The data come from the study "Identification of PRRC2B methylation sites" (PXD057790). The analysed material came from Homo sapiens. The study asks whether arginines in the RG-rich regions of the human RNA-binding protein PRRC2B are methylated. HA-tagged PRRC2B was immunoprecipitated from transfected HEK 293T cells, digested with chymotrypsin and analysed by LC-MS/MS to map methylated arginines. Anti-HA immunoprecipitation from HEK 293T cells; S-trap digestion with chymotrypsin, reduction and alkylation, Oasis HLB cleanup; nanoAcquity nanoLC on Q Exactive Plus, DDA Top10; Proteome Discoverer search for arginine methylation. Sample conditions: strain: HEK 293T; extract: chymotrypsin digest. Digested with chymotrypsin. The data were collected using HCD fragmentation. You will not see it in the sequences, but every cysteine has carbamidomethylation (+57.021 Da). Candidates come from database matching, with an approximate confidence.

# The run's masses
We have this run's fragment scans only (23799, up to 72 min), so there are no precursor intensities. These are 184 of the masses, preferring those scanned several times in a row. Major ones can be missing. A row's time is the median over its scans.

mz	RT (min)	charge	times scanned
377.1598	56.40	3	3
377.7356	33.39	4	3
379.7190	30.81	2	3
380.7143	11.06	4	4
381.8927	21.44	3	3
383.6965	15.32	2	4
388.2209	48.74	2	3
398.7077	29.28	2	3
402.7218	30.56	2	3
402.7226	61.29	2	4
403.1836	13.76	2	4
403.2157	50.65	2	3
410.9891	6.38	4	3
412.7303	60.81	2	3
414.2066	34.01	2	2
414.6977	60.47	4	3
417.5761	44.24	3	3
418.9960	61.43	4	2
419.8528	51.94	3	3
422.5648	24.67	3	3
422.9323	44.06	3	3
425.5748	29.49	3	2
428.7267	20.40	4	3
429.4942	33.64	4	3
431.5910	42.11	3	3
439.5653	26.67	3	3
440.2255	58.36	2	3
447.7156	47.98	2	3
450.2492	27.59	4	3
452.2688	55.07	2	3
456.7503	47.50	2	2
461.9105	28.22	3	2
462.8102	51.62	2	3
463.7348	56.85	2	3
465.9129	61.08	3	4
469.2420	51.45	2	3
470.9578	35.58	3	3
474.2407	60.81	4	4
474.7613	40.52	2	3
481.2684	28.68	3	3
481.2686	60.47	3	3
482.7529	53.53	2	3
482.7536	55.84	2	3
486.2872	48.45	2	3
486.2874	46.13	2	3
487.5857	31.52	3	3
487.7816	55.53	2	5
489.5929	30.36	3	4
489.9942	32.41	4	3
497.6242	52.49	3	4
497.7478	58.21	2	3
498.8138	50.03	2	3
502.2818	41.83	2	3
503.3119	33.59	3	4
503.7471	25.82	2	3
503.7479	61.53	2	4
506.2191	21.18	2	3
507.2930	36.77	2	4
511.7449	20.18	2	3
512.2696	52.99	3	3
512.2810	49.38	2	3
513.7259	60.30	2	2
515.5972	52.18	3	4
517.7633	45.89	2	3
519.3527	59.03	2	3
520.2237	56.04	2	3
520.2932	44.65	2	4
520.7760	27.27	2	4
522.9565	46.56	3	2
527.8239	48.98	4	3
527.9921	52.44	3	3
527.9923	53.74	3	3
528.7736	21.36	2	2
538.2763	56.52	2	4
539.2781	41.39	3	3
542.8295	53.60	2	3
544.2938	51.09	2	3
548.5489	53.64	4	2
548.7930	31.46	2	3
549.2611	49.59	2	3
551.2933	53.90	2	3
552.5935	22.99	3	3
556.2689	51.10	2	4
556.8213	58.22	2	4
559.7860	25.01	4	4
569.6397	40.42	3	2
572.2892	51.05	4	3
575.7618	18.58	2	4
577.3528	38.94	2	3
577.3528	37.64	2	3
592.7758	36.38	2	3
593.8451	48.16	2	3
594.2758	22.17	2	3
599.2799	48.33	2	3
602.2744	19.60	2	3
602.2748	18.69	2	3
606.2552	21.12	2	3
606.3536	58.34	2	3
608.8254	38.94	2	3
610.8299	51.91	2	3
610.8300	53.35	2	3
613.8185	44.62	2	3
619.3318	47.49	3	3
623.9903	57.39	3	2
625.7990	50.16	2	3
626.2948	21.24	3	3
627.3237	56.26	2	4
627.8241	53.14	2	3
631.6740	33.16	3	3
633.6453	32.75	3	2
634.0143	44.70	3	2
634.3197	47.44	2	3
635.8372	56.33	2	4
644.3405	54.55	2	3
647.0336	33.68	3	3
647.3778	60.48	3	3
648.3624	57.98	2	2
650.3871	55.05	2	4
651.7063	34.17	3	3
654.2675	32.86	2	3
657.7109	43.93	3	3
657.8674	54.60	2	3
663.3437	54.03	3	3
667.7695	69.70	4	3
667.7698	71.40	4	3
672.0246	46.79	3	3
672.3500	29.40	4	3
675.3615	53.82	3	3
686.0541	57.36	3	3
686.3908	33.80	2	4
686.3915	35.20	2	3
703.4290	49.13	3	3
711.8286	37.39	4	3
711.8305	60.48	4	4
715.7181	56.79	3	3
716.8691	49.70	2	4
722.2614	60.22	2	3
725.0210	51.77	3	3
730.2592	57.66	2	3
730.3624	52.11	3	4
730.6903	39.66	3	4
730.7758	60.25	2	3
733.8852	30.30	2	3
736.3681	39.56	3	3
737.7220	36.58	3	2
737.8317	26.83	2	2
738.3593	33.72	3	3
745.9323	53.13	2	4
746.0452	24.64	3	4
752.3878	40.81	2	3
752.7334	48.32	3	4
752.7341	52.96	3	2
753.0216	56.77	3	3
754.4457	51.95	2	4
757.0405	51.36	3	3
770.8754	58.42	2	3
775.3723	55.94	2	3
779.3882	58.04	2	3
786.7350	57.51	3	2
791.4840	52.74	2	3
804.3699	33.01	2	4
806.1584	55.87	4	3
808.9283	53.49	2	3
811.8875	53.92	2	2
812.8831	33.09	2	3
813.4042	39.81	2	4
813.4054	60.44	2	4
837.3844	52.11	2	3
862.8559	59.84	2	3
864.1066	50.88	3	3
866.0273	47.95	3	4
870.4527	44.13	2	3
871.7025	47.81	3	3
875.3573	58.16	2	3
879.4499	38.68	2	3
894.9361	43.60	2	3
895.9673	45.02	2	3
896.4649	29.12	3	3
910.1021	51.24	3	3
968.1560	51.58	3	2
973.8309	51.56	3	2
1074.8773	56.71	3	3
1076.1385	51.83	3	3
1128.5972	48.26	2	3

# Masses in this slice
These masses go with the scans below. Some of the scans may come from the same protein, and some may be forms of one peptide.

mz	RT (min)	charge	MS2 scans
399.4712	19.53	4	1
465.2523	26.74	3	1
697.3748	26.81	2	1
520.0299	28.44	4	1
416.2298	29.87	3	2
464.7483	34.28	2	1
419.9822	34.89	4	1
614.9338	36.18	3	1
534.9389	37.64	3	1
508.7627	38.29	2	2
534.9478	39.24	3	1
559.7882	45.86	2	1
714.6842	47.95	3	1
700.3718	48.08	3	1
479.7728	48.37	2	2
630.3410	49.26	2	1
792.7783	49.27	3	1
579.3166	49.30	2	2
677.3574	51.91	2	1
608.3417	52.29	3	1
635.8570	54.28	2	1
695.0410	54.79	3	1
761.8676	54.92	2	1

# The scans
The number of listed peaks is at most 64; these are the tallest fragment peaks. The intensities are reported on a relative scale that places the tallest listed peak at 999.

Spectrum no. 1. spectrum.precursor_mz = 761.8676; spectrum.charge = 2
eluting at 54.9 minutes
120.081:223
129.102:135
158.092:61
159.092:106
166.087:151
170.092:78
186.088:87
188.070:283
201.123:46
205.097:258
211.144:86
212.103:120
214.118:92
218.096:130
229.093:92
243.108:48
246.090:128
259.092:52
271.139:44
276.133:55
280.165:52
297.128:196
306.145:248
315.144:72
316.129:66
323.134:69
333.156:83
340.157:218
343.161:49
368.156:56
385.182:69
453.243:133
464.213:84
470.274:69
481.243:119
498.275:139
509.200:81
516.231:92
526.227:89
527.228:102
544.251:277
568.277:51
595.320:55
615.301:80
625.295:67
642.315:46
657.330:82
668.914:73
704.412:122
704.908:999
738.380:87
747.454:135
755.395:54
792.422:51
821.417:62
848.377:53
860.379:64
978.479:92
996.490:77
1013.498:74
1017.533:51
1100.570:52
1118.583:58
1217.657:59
Ion assignments:
- 166.087: y1
- 297.128: y2
- 271.139: b3
- 385.182: b4
- 498.275: b5
- 642.315: b7
- 755.395: b8
- 1013.498: b10
- 368.156: b4-NH3
- 481.243: b5-NH3
- 568.277: b6-NH3
- 625.295: b7-NH3
- 738.380: b8-NH3
- 129.102: a2
- 470.274: a5
- 343.161: EVN internal
- 120.081: immonium F
First choice: GVNNISGIEEVNMF, confident, 99%
From: Transcription factor BTF3 (BTF3, P20290)
Probable co-eluting peptide: VKGYFPEPVTVTW (2+, m/z 761.90): y1 205.097, y2 306.145, b5 595.320, b7 821.417, b9 1017.533, b10 1118.583, b11 1217.657

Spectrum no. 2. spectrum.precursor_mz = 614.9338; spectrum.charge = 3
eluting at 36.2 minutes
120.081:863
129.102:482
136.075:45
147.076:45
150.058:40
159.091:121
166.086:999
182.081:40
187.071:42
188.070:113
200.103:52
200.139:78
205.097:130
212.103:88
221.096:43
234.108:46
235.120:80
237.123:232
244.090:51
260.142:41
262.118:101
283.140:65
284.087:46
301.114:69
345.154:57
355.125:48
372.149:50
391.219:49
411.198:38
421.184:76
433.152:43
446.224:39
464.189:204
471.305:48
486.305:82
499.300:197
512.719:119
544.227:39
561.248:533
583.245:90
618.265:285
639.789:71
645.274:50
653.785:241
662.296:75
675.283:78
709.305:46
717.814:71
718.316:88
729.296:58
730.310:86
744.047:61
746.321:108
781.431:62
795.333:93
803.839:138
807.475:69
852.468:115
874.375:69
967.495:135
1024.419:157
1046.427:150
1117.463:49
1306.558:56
Ion assignments:
- 166.086: y1
- 237.123: y2
- 260.142: b2
- 446.224: b3
- 561.248: b4
- 512.719: b8++
- 618.265: b10++
- 1306.558: b11
- 653.785: b11++
- 717.814: b12++
- 746.321: b13++
- 803.839: b14++
- 544.227: b4-NH3
- 645.274: b11-NH3++
- 709.305: b12-NH3++
- 187.071: DA internal
- 200.103: AQ internal
- 212.103: PN internal
- 235.120: PH internal
- 283.140: PNA internal
- 301.114: QGD internal
- 372.149: AQGD internal
- 411.198: PNAQ internal
- 433.152: MWD internal
- 464.189: DPHN internal
- 583.245: PNAQGD internal
- 675.283: PHNDPN internal
- 120.081: immonium F
- 159.091: immonium W
- 718.316: b12++ isotope
First choice: KMWDPHNDPNAQGDAF, confident, 99%
From: U1 small nuclear ribonucleoprotein 70 kDa (SNRNP70, P08621)

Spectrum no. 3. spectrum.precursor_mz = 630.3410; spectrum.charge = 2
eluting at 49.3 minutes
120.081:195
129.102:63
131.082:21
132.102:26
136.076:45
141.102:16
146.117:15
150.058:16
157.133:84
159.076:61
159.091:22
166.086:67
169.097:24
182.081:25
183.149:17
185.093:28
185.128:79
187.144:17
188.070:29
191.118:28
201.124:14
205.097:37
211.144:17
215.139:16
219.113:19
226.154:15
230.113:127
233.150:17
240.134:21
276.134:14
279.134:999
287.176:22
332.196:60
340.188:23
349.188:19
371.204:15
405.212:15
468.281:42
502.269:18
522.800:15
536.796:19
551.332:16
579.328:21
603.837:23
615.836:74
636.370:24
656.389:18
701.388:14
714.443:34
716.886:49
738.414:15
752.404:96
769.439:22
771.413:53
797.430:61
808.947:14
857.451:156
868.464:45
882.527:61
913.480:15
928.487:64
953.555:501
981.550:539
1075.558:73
Ion assignments:
- 182.081: y1
- 279.134: y2
- 857.451: y7
- 928.487: y8
- 1075.558: y9
- 185.128: b2
- 332.196: b3
- 656.389: b6
- 771.413: b7
- 868.464: b8
- 981.550: b9
- 157.133: a2
- 953.555: a9
- 141.102: AP-CO internal
- 169.097: AP internal
- 183.149: PI-CO internal
- 191.118: FA-CO internal
- 211.144: PI internal
- 219.113: FA internal
- 579.328: PRDPI internal
- 120.081: immonium F
- 136.076: immonium Y
First choice: ALFAPRDPIPY, confident, 99%
From: U1 small nuclear ribonucleoprotein 70 kDa (SNRNP70, P08621)

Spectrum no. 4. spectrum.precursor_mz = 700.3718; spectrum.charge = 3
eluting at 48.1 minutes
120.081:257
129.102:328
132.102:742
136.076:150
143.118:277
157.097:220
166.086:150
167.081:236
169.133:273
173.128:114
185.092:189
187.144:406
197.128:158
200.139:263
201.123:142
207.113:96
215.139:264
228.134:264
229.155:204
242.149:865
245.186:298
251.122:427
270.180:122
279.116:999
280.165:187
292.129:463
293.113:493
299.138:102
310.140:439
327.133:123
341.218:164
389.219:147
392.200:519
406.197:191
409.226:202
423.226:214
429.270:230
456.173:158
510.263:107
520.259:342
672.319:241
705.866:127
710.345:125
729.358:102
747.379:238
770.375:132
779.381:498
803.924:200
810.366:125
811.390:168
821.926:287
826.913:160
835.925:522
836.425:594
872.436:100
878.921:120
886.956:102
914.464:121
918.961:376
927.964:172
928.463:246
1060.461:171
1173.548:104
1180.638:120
Ion assignments:
- 132.102: y1
- 245.186: y2
- 429.270: y4
- 215.139: b2
- 510.263: b5
- 710.345: b7
- 811.390: b8
- 406.197: b8++
- 1180.638: b11
- 705.866: b13++
- 779.381: b14++
- 835.925: b15++
- 927.964: b17++
- 197.128: b2-H2O
- 770.375: b14-H2O++
- 826.913: b15-H2O++
- 918.961: b17-H2O++
- 187.144: a2
- 836.425: b15++ isotope
- 928.463: b17++ isotope
First choice: TITGHAETKQLTEM[Oxidation]LPSIL, confident, 99%
From: Transcription factor BTF3 (BTF3, P20290)

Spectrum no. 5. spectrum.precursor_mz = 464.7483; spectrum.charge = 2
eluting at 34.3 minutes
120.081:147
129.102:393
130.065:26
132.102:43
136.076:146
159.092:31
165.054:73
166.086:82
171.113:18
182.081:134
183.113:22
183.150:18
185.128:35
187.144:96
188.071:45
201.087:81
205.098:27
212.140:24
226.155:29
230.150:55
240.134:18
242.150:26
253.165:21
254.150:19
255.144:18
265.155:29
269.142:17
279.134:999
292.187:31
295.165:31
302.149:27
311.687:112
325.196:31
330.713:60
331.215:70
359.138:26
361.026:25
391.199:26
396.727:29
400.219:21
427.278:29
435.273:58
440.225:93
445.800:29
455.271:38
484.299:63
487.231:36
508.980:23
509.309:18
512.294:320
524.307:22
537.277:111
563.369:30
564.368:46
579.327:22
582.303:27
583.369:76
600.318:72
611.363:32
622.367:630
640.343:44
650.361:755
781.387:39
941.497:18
Relative to scan 3, this peptide measures about 331.19 Da lighter. Recurring here: that scan's y1 and y2. Shifted by that mass: scan 3's b6 to 325.196 (b3 here), b7 to 440.225 (b4 here), b8 to 537.277 (b5 here), b9 to 650.361 (b6 here).
Ion assignments:
- 182.081: y1
- 279.134: y2
- 325.196: b3
- 440.225: b4
- 537.277: b5
- 269.142: b5++
- 650.361: b6
- 622.367: a6
- 579.327: PRDPI internal
- 136.076: immonium Y
First choice: APRDPIPY, probable, 85%
From: U1 small nuclear ribonucleoprotein 70 kDa (SNRNP70, P08621)

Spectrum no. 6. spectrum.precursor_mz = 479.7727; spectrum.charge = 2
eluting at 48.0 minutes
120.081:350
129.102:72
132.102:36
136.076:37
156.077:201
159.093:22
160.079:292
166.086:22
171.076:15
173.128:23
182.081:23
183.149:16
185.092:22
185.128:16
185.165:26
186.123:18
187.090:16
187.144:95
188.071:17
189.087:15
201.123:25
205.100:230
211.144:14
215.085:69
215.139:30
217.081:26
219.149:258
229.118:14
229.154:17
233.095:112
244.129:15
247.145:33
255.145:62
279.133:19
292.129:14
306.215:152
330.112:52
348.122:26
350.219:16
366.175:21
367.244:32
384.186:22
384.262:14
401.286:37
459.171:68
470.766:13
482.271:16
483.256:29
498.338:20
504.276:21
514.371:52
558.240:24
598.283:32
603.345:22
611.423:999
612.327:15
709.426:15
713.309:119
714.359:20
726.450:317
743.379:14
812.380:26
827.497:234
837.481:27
Ion assignments:
- 132.102: y1
- 401.286: y3
- 514.371: y4
- 611.423: y5
- 306.215: y5++
- 726.450: y6
- 827.497: y7
- 233.095: b2
- 348.122: b3
- 714.359: b6
- 384.262: y3-NH3
- 709.426: y6-NH3
- 215.085: b2-H2O
- 330.112: b3-H2O
- 205.100: a2
- 470.766: parent-H2O++
- 183.149: PI-CO internal
- 189.087: TD-CO internal
- 211.144: PI internal
- 217.081: TD internal
- 367.244: PIR internal
- 482.271: DPIR internal
First choice: MTDPIRIL, confident, 99%
From: Eukaryotic initiation factor 4A-III (EIF4A3, P38919)

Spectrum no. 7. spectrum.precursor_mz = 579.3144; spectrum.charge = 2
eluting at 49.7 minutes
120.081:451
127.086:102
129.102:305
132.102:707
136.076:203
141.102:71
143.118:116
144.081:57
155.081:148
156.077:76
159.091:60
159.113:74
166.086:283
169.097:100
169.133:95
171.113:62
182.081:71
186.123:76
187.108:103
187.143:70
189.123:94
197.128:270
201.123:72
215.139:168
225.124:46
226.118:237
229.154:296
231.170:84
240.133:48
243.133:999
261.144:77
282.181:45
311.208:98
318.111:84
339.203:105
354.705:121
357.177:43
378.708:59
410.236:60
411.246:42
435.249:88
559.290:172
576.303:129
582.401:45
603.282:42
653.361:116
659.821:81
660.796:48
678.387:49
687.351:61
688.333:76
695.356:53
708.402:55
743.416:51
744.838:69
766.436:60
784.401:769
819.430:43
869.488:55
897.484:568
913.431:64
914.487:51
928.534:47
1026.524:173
Ion assignments:
- 132.102: y1
- 261.144: y2
- 576.303: y5
- 819.430: y7
- 155.081: b2
- 226.118: b3
- 339.203: b4
- 653.361: b7
- 784.401: b8
- 897.484: b9
- 1026.524: b10
- 243.133: y2-H2O
- 127.086: a2
- 311.208: a4
- 869.488: a9
- 141.102: PA-CO internal
- 169.097: PA internal
- 282.181: PAL internal
- 318.111: DAM internal
First choice: GPALKDAMLEL, confident, 99%
From: Replication factor C subunit 2 (RFC2, P35250)

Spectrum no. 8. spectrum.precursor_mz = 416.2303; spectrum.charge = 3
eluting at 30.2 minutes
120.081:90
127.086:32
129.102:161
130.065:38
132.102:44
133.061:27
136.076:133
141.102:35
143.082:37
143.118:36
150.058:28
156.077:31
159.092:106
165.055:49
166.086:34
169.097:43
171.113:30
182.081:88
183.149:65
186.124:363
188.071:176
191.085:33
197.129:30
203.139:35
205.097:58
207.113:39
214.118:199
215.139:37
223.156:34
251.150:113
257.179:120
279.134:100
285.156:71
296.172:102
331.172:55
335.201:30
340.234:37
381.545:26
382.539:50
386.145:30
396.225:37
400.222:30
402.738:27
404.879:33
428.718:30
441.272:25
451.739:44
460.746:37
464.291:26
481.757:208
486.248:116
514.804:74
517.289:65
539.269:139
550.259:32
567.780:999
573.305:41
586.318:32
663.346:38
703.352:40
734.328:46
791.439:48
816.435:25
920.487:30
Ion assignments:
- 182.081: y1
- 279.134: y2
- 663.346: y5
- 791.439: y6
- 396.225: y6++
- 920.487: y7
- 460.746: y7++
- 517.289: y8++
- 214.118: b2
- 451.739: y7-H2O++
- 186.124: a2
- 136.076: immonium Y
First choice: NVIEKERVPY, confident, 99%
From: Replication factor C subunit 2 (RFC2, P35250)

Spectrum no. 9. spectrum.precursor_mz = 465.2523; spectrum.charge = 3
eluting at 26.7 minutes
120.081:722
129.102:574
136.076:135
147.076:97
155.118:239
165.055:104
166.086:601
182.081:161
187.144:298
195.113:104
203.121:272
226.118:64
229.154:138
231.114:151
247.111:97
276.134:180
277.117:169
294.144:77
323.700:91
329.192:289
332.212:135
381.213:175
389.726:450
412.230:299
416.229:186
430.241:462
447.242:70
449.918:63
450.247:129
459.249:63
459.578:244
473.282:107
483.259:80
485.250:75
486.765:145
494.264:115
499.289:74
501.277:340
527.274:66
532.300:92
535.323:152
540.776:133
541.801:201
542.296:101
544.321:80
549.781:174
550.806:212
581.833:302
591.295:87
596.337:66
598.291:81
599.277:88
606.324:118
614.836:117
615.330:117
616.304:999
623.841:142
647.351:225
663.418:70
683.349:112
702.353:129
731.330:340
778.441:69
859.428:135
Ion assignments:
- 166.086: y1
- 294.144: y2
- 535.323: y4
- 663.418: y5
- 332.212: y5++
- 778.441: y6
- 389.726: y6++
- 447.242: y7++
- 329.192: b3
- 430.241: b4
- 501.277: b5
- 616.304: b6
- 731.330: b7
- 859.428: b8
- 494.264: b9++
- 550.806: b10++
- 614.836: b11++
- 276.134: y2-H2O
- 277.117: y2-NH3
- 323.700: y5-NH3++
- 381.213: y6-NH3++
- 412.230: b4-H2O
- 598.291: b6-H2O
- 599.277: b6-NH3
- 541.801: b10-H2O++
- 542.296: b10-NH3++
- 606.324: b11-NH3++
- 473.282: a5
- 459.249: parent-H2O+++
- 459.578: parent-NH3+++
- 120.081: immonium F
First choice: RTATADDKKLQF, confident, 99%
From: Transcription factor BTF3 (BTF3, P20290)

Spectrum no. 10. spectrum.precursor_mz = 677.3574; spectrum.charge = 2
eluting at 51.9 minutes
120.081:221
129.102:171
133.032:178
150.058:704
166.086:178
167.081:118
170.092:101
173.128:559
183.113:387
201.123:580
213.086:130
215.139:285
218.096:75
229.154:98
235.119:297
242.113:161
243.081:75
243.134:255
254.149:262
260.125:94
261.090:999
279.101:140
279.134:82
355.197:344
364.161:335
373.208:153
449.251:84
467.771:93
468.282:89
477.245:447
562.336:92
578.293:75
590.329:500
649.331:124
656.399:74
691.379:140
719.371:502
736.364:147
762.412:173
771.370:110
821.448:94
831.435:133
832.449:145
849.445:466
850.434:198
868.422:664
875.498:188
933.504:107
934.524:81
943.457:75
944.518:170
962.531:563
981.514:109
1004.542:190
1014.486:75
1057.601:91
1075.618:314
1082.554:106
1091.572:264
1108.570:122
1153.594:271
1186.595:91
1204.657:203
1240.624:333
Ion assignments:
- 150.058: y1
- 279.101: y2
- 771.370: y6
- 868.422: y7
- 981.514: y8
- 1082.554: y9
- 1153.594: y10
- 1240.624: y11
- 201.123: b2
- 373.208: b4
- 849.445: b8
- 962.531: b9
- 1075.618: b10
- 1204.657: b11
- 261.090: y2-H2O
- 183.113: b2-H2O
- 254.149: b3-H2O
- 355.197: b4-H2O
- 468.282: b5-H2O
- 831.435: b8-H2O
- 944.518: b9-H2O
- 1057.601: b10-H2O
- 173.128: a2
- 821.448: a8
- 215.139: TL internal
- 235.119: PH internal
- 242.113: SAT-H2O internal
- 243.134: EI internal
- 260.125: SAT internal
- 364.161: PHE internal
- 449.251: TLPH internal
- 477.245: LPHE internal
- 590.329: PHEIL internal
- 719.371: PHEILE internal
First choice: ISATLPHEILEM, confident, 99%
From: Eukaryotic initiation factor 4A-III (EIF4A3, P38919)

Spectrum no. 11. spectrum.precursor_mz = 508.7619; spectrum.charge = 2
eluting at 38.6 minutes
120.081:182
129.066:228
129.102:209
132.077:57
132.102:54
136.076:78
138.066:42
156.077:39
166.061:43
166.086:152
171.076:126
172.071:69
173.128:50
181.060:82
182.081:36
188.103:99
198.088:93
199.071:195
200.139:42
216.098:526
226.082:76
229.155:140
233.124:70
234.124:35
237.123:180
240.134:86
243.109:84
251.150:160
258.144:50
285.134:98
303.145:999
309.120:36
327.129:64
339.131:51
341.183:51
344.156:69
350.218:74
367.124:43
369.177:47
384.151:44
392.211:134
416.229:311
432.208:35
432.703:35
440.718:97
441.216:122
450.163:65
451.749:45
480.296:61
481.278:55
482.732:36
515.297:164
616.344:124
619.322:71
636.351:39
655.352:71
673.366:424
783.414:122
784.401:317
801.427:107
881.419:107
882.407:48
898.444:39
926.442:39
Ion assignments:
- 166.086: y1
- 303.145: y2
- 416.229: y3
- 515.297: y4
- 616.344: y5
- 673.366: y6
- 801.427: y7
- 216.098: b2
- 344.156: b3
- 285.134: y2-H2O
- 655.352: y6-H2O
- 783.414: y7-H2O
- 784.401: y7-NH3
- 392.211: y7-H2O++
- 898.444: y8-NH3
- 198.088: b2-H2O
- 199.071: b2-NH3
- 327.129: b3-NH3
- 384.151: b4-NH3
- 188.103: a2
- 240.134: GTV-H2O internal
- 243.109: NQ internal
- 251.150: IH internal
- 258.144: GTV internal
- 350.218: VIH internal
- 120.081: immonium F
First choice: TNQGTVIHF, confident, 99%
From: Transcription factor BTF3 (BTF3, P20290)

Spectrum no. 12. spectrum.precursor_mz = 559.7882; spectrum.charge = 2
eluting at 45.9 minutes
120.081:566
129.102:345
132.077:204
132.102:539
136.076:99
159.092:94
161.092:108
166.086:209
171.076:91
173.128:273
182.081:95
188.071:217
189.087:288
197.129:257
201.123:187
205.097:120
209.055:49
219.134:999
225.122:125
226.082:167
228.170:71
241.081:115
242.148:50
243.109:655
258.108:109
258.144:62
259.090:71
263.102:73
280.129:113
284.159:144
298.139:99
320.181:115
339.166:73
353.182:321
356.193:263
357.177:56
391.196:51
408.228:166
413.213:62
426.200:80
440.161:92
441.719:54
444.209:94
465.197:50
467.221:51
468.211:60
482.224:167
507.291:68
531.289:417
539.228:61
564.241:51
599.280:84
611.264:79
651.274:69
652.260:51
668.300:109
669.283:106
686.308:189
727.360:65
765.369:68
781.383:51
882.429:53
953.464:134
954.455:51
Ion assignments:
- 132.102: y1
- 219.134: y2
- 320.181: y3
- 243.109: b2
- 356.193: b3
- 413.213: b4
- 599.280: b6
- 686.308: b7
- 201.123: y2-H2O
- 226.082: b2-NH3
- 339.166: b3-NH3
- 467.221: b5-NH3
- 668.300: b7-H2O
- 669.283: b7-NH3
- 781.383: b8-H2O
- 882.429: b9-H2O
- 242.148: LGA internal
- 357.177: LGAD internal
First choice: NQLGADSLTSL, confident, 99%
From: Transcription factor BTF3 (BTF3, P20290)

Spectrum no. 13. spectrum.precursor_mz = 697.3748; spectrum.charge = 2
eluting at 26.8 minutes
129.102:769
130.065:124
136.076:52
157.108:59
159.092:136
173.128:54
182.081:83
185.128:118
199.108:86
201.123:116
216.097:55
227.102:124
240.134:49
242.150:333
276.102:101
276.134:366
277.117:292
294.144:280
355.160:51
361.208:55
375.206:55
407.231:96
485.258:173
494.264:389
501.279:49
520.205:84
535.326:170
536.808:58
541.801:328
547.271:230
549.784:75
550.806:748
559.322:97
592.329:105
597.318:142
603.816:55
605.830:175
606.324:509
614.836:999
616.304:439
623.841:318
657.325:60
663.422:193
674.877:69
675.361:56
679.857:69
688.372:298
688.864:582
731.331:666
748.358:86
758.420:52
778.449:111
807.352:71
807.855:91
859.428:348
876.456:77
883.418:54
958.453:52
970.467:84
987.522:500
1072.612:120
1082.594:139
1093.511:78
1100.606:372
Same neutral mass as scan 9, at another charge and at about the same time. Shared peaks include scan 9's b8, b9++, b10++, b11++, y2, y4, y5 and y6.
Ion assignments:
- 294.144: y2
- 407.231: y3
- 535.326: y4
- 663.422: y5
- 778.449: y6
- 501.279: b5
- 616.304: b6
- 731.331: b7
- 859.428: b8
- 987.522: b9
- 494.264: b9++
- 1100.606: b10
- 550.806: b10++
- 614.836: b11++
- 276.134: y2-H2O
- 277.117: y2-NH3
- 485.258: b9-H2O++
- 1082.594: b10-H2O
- 541.801: b10-H2O++
- 605.830: b11-H2O++
- 606.324: b11-NH3++
- 1072.612: a10
- 688.372: parent-H2O++
- 688.864: parent-NH3++
- 242.150: LQ internal
First choice: RTATADDKKLQF, confident, 99%
From: Transcription factor BTF3 (BTF3, P20290)

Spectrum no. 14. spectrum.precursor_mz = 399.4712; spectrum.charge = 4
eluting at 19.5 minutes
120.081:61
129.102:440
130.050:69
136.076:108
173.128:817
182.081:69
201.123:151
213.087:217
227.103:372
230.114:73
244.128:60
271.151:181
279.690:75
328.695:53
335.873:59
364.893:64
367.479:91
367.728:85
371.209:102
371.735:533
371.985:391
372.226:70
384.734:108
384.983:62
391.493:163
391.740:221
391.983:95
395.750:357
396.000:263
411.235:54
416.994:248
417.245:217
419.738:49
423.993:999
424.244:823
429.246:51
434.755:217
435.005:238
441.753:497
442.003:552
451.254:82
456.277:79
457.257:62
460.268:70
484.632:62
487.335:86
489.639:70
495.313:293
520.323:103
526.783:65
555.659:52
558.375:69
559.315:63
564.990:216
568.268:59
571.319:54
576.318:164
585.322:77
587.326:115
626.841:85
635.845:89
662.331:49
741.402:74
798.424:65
Ion assignments: nothing assigned
First choice: no confident match

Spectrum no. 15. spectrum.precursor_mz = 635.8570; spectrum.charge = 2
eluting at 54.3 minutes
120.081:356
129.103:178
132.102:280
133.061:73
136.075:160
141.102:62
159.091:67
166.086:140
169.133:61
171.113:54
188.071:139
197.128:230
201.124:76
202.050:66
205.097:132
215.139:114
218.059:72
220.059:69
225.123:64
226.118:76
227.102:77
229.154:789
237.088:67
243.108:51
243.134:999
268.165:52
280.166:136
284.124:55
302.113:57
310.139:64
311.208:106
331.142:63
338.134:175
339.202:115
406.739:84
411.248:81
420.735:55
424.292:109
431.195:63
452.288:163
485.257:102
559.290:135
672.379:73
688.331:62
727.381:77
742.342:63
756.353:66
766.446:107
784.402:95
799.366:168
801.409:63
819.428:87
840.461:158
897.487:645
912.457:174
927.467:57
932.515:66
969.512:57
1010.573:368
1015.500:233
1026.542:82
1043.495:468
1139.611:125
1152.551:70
Against scan 7, this peptide measures about 113.09 Da heavier. Recurring here: scan 7's y1 and y7. Shifted by that mass: that scan's b2 to 268.165 (b3 here), b3 to 339.202 (b4 here), b4 to 452.288 (b5 here), b7 to 766.446 (b8 here), b8 to 897.487 (b9 here).
Ion assignments:
- 132.102: y1
- 819.428: y7
- 932.515: y8
- 171.113: b2
- 268.165: b3
- 339.202: b4
- 452.288: b5
- 766.446: b8
- 897.487: b9
- 1010.573: b10
- 1139.611: b11
- 243.134: y2-H2O
- 801.409: y7-H2O
- 311.208: a4
- 424.292: a5
- 226.118: GPA internal
- 431.195: DAML internal
First choice: LGPALKDAMLEL, confident, 99%
From: Replication factor C subunit 2 (RFC2, P35250)

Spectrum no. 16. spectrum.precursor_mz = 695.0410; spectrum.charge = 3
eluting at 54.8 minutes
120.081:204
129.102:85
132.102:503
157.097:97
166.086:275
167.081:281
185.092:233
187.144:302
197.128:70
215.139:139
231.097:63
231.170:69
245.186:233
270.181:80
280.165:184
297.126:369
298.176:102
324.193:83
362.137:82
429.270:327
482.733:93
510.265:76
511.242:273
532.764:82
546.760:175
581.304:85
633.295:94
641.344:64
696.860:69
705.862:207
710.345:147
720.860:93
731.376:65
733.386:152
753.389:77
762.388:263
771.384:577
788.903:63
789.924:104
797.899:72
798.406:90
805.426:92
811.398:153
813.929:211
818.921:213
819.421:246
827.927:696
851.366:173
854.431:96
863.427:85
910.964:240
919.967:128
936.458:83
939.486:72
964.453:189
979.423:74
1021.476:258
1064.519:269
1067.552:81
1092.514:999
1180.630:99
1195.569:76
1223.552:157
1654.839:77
Against scan 4, the neutral mass is about 15.99 Da lighter. The peaks in common include scan 4's b5, b7, b8, b11, b13++, y1, y2 and y4. Shifted by that mass, divided by the ion's charge: scan 4's b14++ to 771.384, b15++ to 827.927, b17++ to 919.967.
Ion assignments:
- 132.102: y1
- 245.186: y2
- 429.270: y4
- 215.139: b2
- 510.265: b5
- 581.304: b6
- 710.345: b7
- 811.398: b8
- 939.486: b9
- 1067.552: b10
- 1180.630: b11
- 641.344: b12++
- 705.862: b13++
- 771.384: b14++
- 1654.839: b15
- 827.927: b15++
- 919.967: b17++
- 197.128: b2-H2O
- 298.176: b3-H2O
- 696.860: b13-H2O++
- 818.921: b15-H2O++
- 910.964: b17-H2O++
- 187.144: a2
- 157.097: PS-CO internal
- 167.081: PS-H2O internal
- 185.092: PS internal
- 231.097: ET internal
- 362.137: TEM internal
- 819.421: b15-H2O++ isotope
First choice: TITGHAETKQLTEMLPSIL, confident, 99%
From: Transcription factor BTF3 (BTF3, P20290)

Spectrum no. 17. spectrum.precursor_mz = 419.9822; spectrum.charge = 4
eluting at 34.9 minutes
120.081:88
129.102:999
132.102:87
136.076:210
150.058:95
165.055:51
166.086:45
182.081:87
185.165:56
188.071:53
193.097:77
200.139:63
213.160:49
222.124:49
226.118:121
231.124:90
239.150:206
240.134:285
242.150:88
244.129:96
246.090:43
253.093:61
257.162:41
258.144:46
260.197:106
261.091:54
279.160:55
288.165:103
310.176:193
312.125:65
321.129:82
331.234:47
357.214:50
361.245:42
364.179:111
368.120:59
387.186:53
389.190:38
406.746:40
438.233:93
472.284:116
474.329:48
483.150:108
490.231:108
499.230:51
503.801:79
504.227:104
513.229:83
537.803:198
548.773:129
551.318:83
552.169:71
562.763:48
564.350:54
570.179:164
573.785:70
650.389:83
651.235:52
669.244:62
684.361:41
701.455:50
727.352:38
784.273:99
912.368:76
Ion assignments:
- 132.102: y1
- 260.197: y2
- 331.234: y3
- 701.455: y6
- 472.284: y8++
- 537.803: y9++
- 389.190: b3
- 490.231: b4
- 406.746: y7-NH3++
First choice: MKETIMNQEKLAKL, probable, 90%
From: Transcription factor BTF3 (BTF3, P20290)

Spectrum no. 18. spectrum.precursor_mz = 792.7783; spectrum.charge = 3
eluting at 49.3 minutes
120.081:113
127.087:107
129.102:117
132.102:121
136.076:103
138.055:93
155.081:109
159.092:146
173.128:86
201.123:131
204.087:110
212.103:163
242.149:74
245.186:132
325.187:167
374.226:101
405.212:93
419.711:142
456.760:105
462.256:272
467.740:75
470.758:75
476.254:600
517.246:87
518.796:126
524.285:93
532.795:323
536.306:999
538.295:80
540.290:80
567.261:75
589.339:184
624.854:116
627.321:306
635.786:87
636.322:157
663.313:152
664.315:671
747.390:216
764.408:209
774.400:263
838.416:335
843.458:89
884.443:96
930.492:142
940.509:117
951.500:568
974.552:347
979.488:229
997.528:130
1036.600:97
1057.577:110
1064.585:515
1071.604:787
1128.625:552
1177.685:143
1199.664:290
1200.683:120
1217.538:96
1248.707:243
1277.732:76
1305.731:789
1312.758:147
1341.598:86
Ion assignments:
- 132.102: y1
- 245.186: y2
- 974.552: y10
- 1071.604: y11
- 536.306: y11++
- 1128.625: y12
- 1199.664: y13
- 1312.758: y14
- 627.321: b6
- 838.416: b8
- 419.711: b8++
- 951.500: b9
- 476.254: b9++
- 1064.585: b10
- 532.795: b10++
- 589.339: b11++
- 1248.707: b12
- 624.854: b12++
- 1305.731: b13
- 467.740: b9-NH3++
- 524.285: b10-NH3++
- 1057.577: b22-H2O++
- 1277.732: a13
- 127.087: GP-CO internal
- 155.081: GP internal
- 173.128: SI-CO internal
- 201.123: SI internal
- 212.103: PN internal
- 242.149: IAG internal
- 325.187: PNI internal
- 538.295: PPGTGK internal
First choice: AREGNVPNIIIAGPPGTGKTTSIL, probable, 90%
From: Replication factor C subunit 2 (RFC2, P35250)

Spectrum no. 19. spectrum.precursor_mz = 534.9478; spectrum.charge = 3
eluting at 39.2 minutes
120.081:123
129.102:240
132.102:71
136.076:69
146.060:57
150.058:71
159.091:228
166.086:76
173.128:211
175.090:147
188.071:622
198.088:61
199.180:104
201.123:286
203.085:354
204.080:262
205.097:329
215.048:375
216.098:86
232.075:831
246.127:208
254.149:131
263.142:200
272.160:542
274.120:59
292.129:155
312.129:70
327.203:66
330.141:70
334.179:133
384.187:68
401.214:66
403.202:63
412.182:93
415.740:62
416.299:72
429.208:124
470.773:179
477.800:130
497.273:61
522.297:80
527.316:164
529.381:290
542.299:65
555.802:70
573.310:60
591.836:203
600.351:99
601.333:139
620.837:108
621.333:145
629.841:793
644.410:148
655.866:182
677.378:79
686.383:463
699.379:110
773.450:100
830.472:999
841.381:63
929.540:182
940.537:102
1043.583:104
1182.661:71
Ion assignments:
- 132.102: y1
- 416.299: y3
- 529.381: y4
- 644.410: y5
- 773.450: y6
- 830.472: y7
- 415.740: y7++
- 929.540: y8
- 1043.583: y9
- 522.297: y9++
- 601.333: y11++
- 629.841: y12++
- 686.383: y13++
- 232.075: b2
- 620.837: y12-H2O++
- 621.333: y12-NH3++
- 677.378: y13-H2O++
- 204.080: a2
- 198.088: TN-H2O internal
- 216.098: TN internal
- 246.127: CI-CO internal
- 274.120: CI internal
- 330.141: GGTN internal
First choice: ACIGGTNVGEDIRKL, confident, 99%
From: Eukaryotic initiation factor 4A-III (EIF4A3, P38919)

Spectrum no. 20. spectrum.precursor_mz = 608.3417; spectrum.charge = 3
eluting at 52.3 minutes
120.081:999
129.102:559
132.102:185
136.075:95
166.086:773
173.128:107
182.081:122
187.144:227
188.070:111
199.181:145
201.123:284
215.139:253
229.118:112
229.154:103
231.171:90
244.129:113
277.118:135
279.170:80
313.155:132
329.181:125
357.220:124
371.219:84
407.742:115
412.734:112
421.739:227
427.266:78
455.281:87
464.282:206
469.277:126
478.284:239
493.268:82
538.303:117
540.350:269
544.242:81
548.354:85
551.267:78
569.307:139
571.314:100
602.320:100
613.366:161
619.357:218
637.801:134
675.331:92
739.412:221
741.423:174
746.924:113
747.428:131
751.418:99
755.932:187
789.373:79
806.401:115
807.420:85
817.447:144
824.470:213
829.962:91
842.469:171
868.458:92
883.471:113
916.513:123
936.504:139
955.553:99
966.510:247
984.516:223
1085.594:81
Ion assignments:
- 166.086: y1
- 313.155: y2
- 569.307: y4
- 739.412: y6
- 868.458: y7
- 741.423: b6
- 371.219: b6++
- 842.469: b7
- 421.739: b7++
- 955.553: b8
- 478.284: b8++
- 571.314: b10++
- 755.932: b13++
- 824.470: b7-H2O
- 412.734: b7-H2O++
- 469.277: b8-H2O++
- 746.924: b13-H2O++
- 187.144: LT-CO internal
- 215.139: LT internal
- 427.266: GIKQ internal
- 120.081: immonium F
- 747.428: b13-H2O++ isotope
First choice: VKRDELTLEGIKQFF, confident, 99%
From: Eukaryotic initiation factor 4A-III (EIF4A3, P38919)

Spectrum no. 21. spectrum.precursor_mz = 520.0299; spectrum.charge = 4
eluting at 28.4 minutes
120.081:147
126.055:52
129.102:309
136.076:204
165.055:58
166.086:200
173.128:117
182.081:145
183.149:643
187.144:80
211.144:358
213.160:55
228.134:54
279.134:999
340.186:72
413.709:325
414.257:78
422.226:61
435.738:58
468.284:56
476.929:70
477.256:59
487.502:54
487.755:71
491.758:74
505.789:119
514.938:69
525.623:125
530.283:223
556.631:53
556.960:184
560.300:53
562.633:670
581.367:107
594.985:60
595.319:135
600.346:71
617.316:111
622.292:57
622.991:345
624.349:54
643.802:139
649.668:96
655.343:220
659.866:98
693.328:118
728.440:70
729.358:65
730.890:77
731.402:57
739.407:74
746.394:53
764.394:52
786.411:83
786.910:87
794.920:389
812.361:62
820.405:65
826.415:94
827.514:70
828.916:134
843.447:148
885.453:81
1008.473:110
Ion assignments:
- 182.081: y1
- 279.134: y2
- 643.802: y10++
- 764.394: y12++
- 828.916: y13++
- 885.453: y14++
- 622.991: y15+++
- 655.343: y16+++
- 491.758: y16++++
- 211.144: b2
- 820.405: y13-NH3++
- 183.149: a2
- 340.186: PLE internal
- 468.284: PLEK internal
- 581.367: PLEKL internal
- 136.076: immonium Y
First choice: LPPLEKLPHEKHHNQPY, confident, 99%
From: U1 small nuclear ribonucleoprotein 70 kDa (SNRNP70, P08621)

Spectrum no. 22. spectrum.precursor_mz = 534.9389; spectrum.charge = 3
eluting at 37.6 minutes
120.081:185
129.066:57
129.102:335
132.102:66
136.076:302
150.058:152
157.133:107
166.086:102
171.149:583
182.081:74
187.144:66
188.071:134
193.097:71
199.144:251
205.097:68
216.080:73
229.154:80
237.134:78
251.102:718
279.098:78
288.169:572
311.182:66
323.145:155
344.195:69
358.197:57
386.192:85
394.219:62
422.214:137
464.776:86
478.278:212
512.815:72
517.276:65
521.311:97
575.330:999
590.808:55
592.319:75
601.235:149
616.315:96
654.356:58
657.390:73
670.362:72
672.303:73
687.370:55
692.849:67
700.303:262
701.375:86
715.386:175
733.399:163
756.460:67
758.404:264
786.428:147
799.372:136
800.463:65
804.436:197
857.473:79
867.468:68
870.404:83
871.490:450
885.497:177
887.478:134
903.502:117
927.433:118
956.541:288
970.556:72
Ion assignments:
- 166.086: y1
- 478.278: y4
- 575.330: y5
- 288.169: y5++
- 733.399: y7
- 804.436: y8
- 903.502: y9
- 279.098: b2
- 601.235: b5
- 700.303: b6
- 799.372: b7
- 870.404: b8
- 927.433: b9
- 715.386: y7-H2O
- 358.197: y7-H2O++
- 786.428: y8-H2O
- 885.497: y9-H2O
- 251.102: a2
- 129.066: AG internal
- 171.149: VV-CO internal
- 199.144: VV internal
- 237.134: HV internal
- 311.182: PGR internal
- 323.145: GQH internal
- 422.214: GQHV internal
- 120.081: immonium F
- 136.076: immonium Y
First choice: DYGQHVVAGTPGRVF, confident, 99%
From: Eukaryotic initiation factor 4A-III (EIF4A3, P38919)

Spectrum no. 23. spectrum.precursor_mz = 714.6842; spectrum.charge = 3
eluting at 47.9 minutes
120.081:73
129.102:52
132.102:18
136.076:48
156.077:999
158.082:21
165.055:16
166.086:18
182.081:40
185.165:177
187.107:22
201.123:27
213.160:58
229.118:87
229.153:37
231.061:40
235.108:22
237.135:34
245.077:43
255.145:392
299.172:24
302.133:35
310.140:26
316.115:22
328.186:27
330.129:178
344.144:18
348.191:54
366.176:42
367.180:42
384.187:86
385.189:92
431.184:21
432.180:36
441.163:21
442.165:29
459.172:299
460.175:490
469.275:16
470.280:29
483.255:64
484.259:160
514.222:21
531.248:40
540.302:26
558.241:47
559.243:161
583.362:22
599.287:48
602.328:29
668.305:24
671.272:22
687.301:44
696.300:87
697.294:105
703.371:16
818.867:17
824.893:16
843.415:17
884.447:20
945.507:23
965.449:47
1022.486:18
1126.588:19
Ion assignments:
- 182.081: y1
- 884.447: y7
- 1126.588: y9
- 843.415: y14++
- 965.449: y16++
- 213.160: b2
- 328.186: b3
- 185.165: a2
- 120.081: immonium F
- 136.076: immonium Y
First choice: VLDEADEMLNKGFKEQIY, probable, 90%
From: Eukaryotic initiation factor 4A-III (EIF4A3, P38919)

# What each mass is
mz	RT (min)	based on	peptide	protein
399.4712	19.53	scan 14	unknown	-
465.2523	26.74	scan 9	RTATADDKKLQF	BTF3
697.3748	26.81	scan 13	RTATADDKKLQF	BTF3
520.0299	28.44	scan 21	LPPLEKLPHEKHHNQPY	SNRNP70
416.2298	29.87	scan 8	NVIEKERVPY	RFC2
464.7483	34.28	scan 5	APRDPIPY	SNRNP70
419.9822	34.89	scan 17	MKETIMNQEKLAKL	BTF3
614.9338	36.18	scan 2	KMWDPHNDPNAQGDAF	SNRNP70
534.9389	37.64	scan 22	DYGQHVVAGTPGRVF	EIF4A3
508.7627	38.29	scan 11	TNQGTVIHF	BTF3
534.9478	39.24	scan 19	ACIGGTNVGEDIRKL	EIF4A3
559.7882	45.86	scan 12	NQLGADSLTSL	BTF3
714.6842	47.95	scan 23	VLDEADEMLNKGFKEQIY	EIF4A3
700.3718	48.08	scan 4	TITGHAETKQLTEM[Oxidation]LPSIL	BTF3
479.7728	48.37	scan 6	MTDPIRIL	EIF4A3
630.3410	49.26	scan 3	ALFAPRDPIPY	SNRNP70
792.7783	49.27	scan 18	AREGNVPNIIIAGPPGTGKTTSIL	RFC2
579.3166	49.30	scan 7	GPALKDAMLEL	RFC2
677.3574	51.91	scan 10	ISATLPHEILEM	EIF4A3
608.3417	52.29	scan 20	VKRDELTLEGIKQFF	EIF4A3
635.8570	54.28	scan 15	LGPALKDAMLEL	RFC2
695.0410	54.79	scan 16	TITGHAETKQLTEMLPSIL	BTF3
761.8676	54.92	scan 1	GVNNISGIEEVNMF	BTF3

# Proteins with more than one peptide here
- Scans 1, 4, 9, 11, 12, 13, 16 and 17: 6 peptides of Transcription factor BTF3 (BTF3, P20290). These scans cover residues 45-58, 79-90, 96-118 and 133-162 of its 206 residues.
- Scans 2, 3, 5 and 21: 4 peptides of U1 small nuclear ribonucleoprotein 70 kDa (SNRNP70, P08621). These scans cover residues 11-38 and 87-102 of its 437 residues.
- Scans 6, 10, 19, 20, 22 and 23: 6 peptides of Eukaryotic initiation factor 4A-III (EIF4A3, P38919). These scans cover residues 139-168, 185-202, 217-228 and 233-255 of its 411 residues.
- Scans 7, 8, 15 and 18: 4 peptides of Replication factor C subunit 2 (RFC2, P35250). These scans cover residues 64-87, 94-105 and 204-213 of its 354 residues.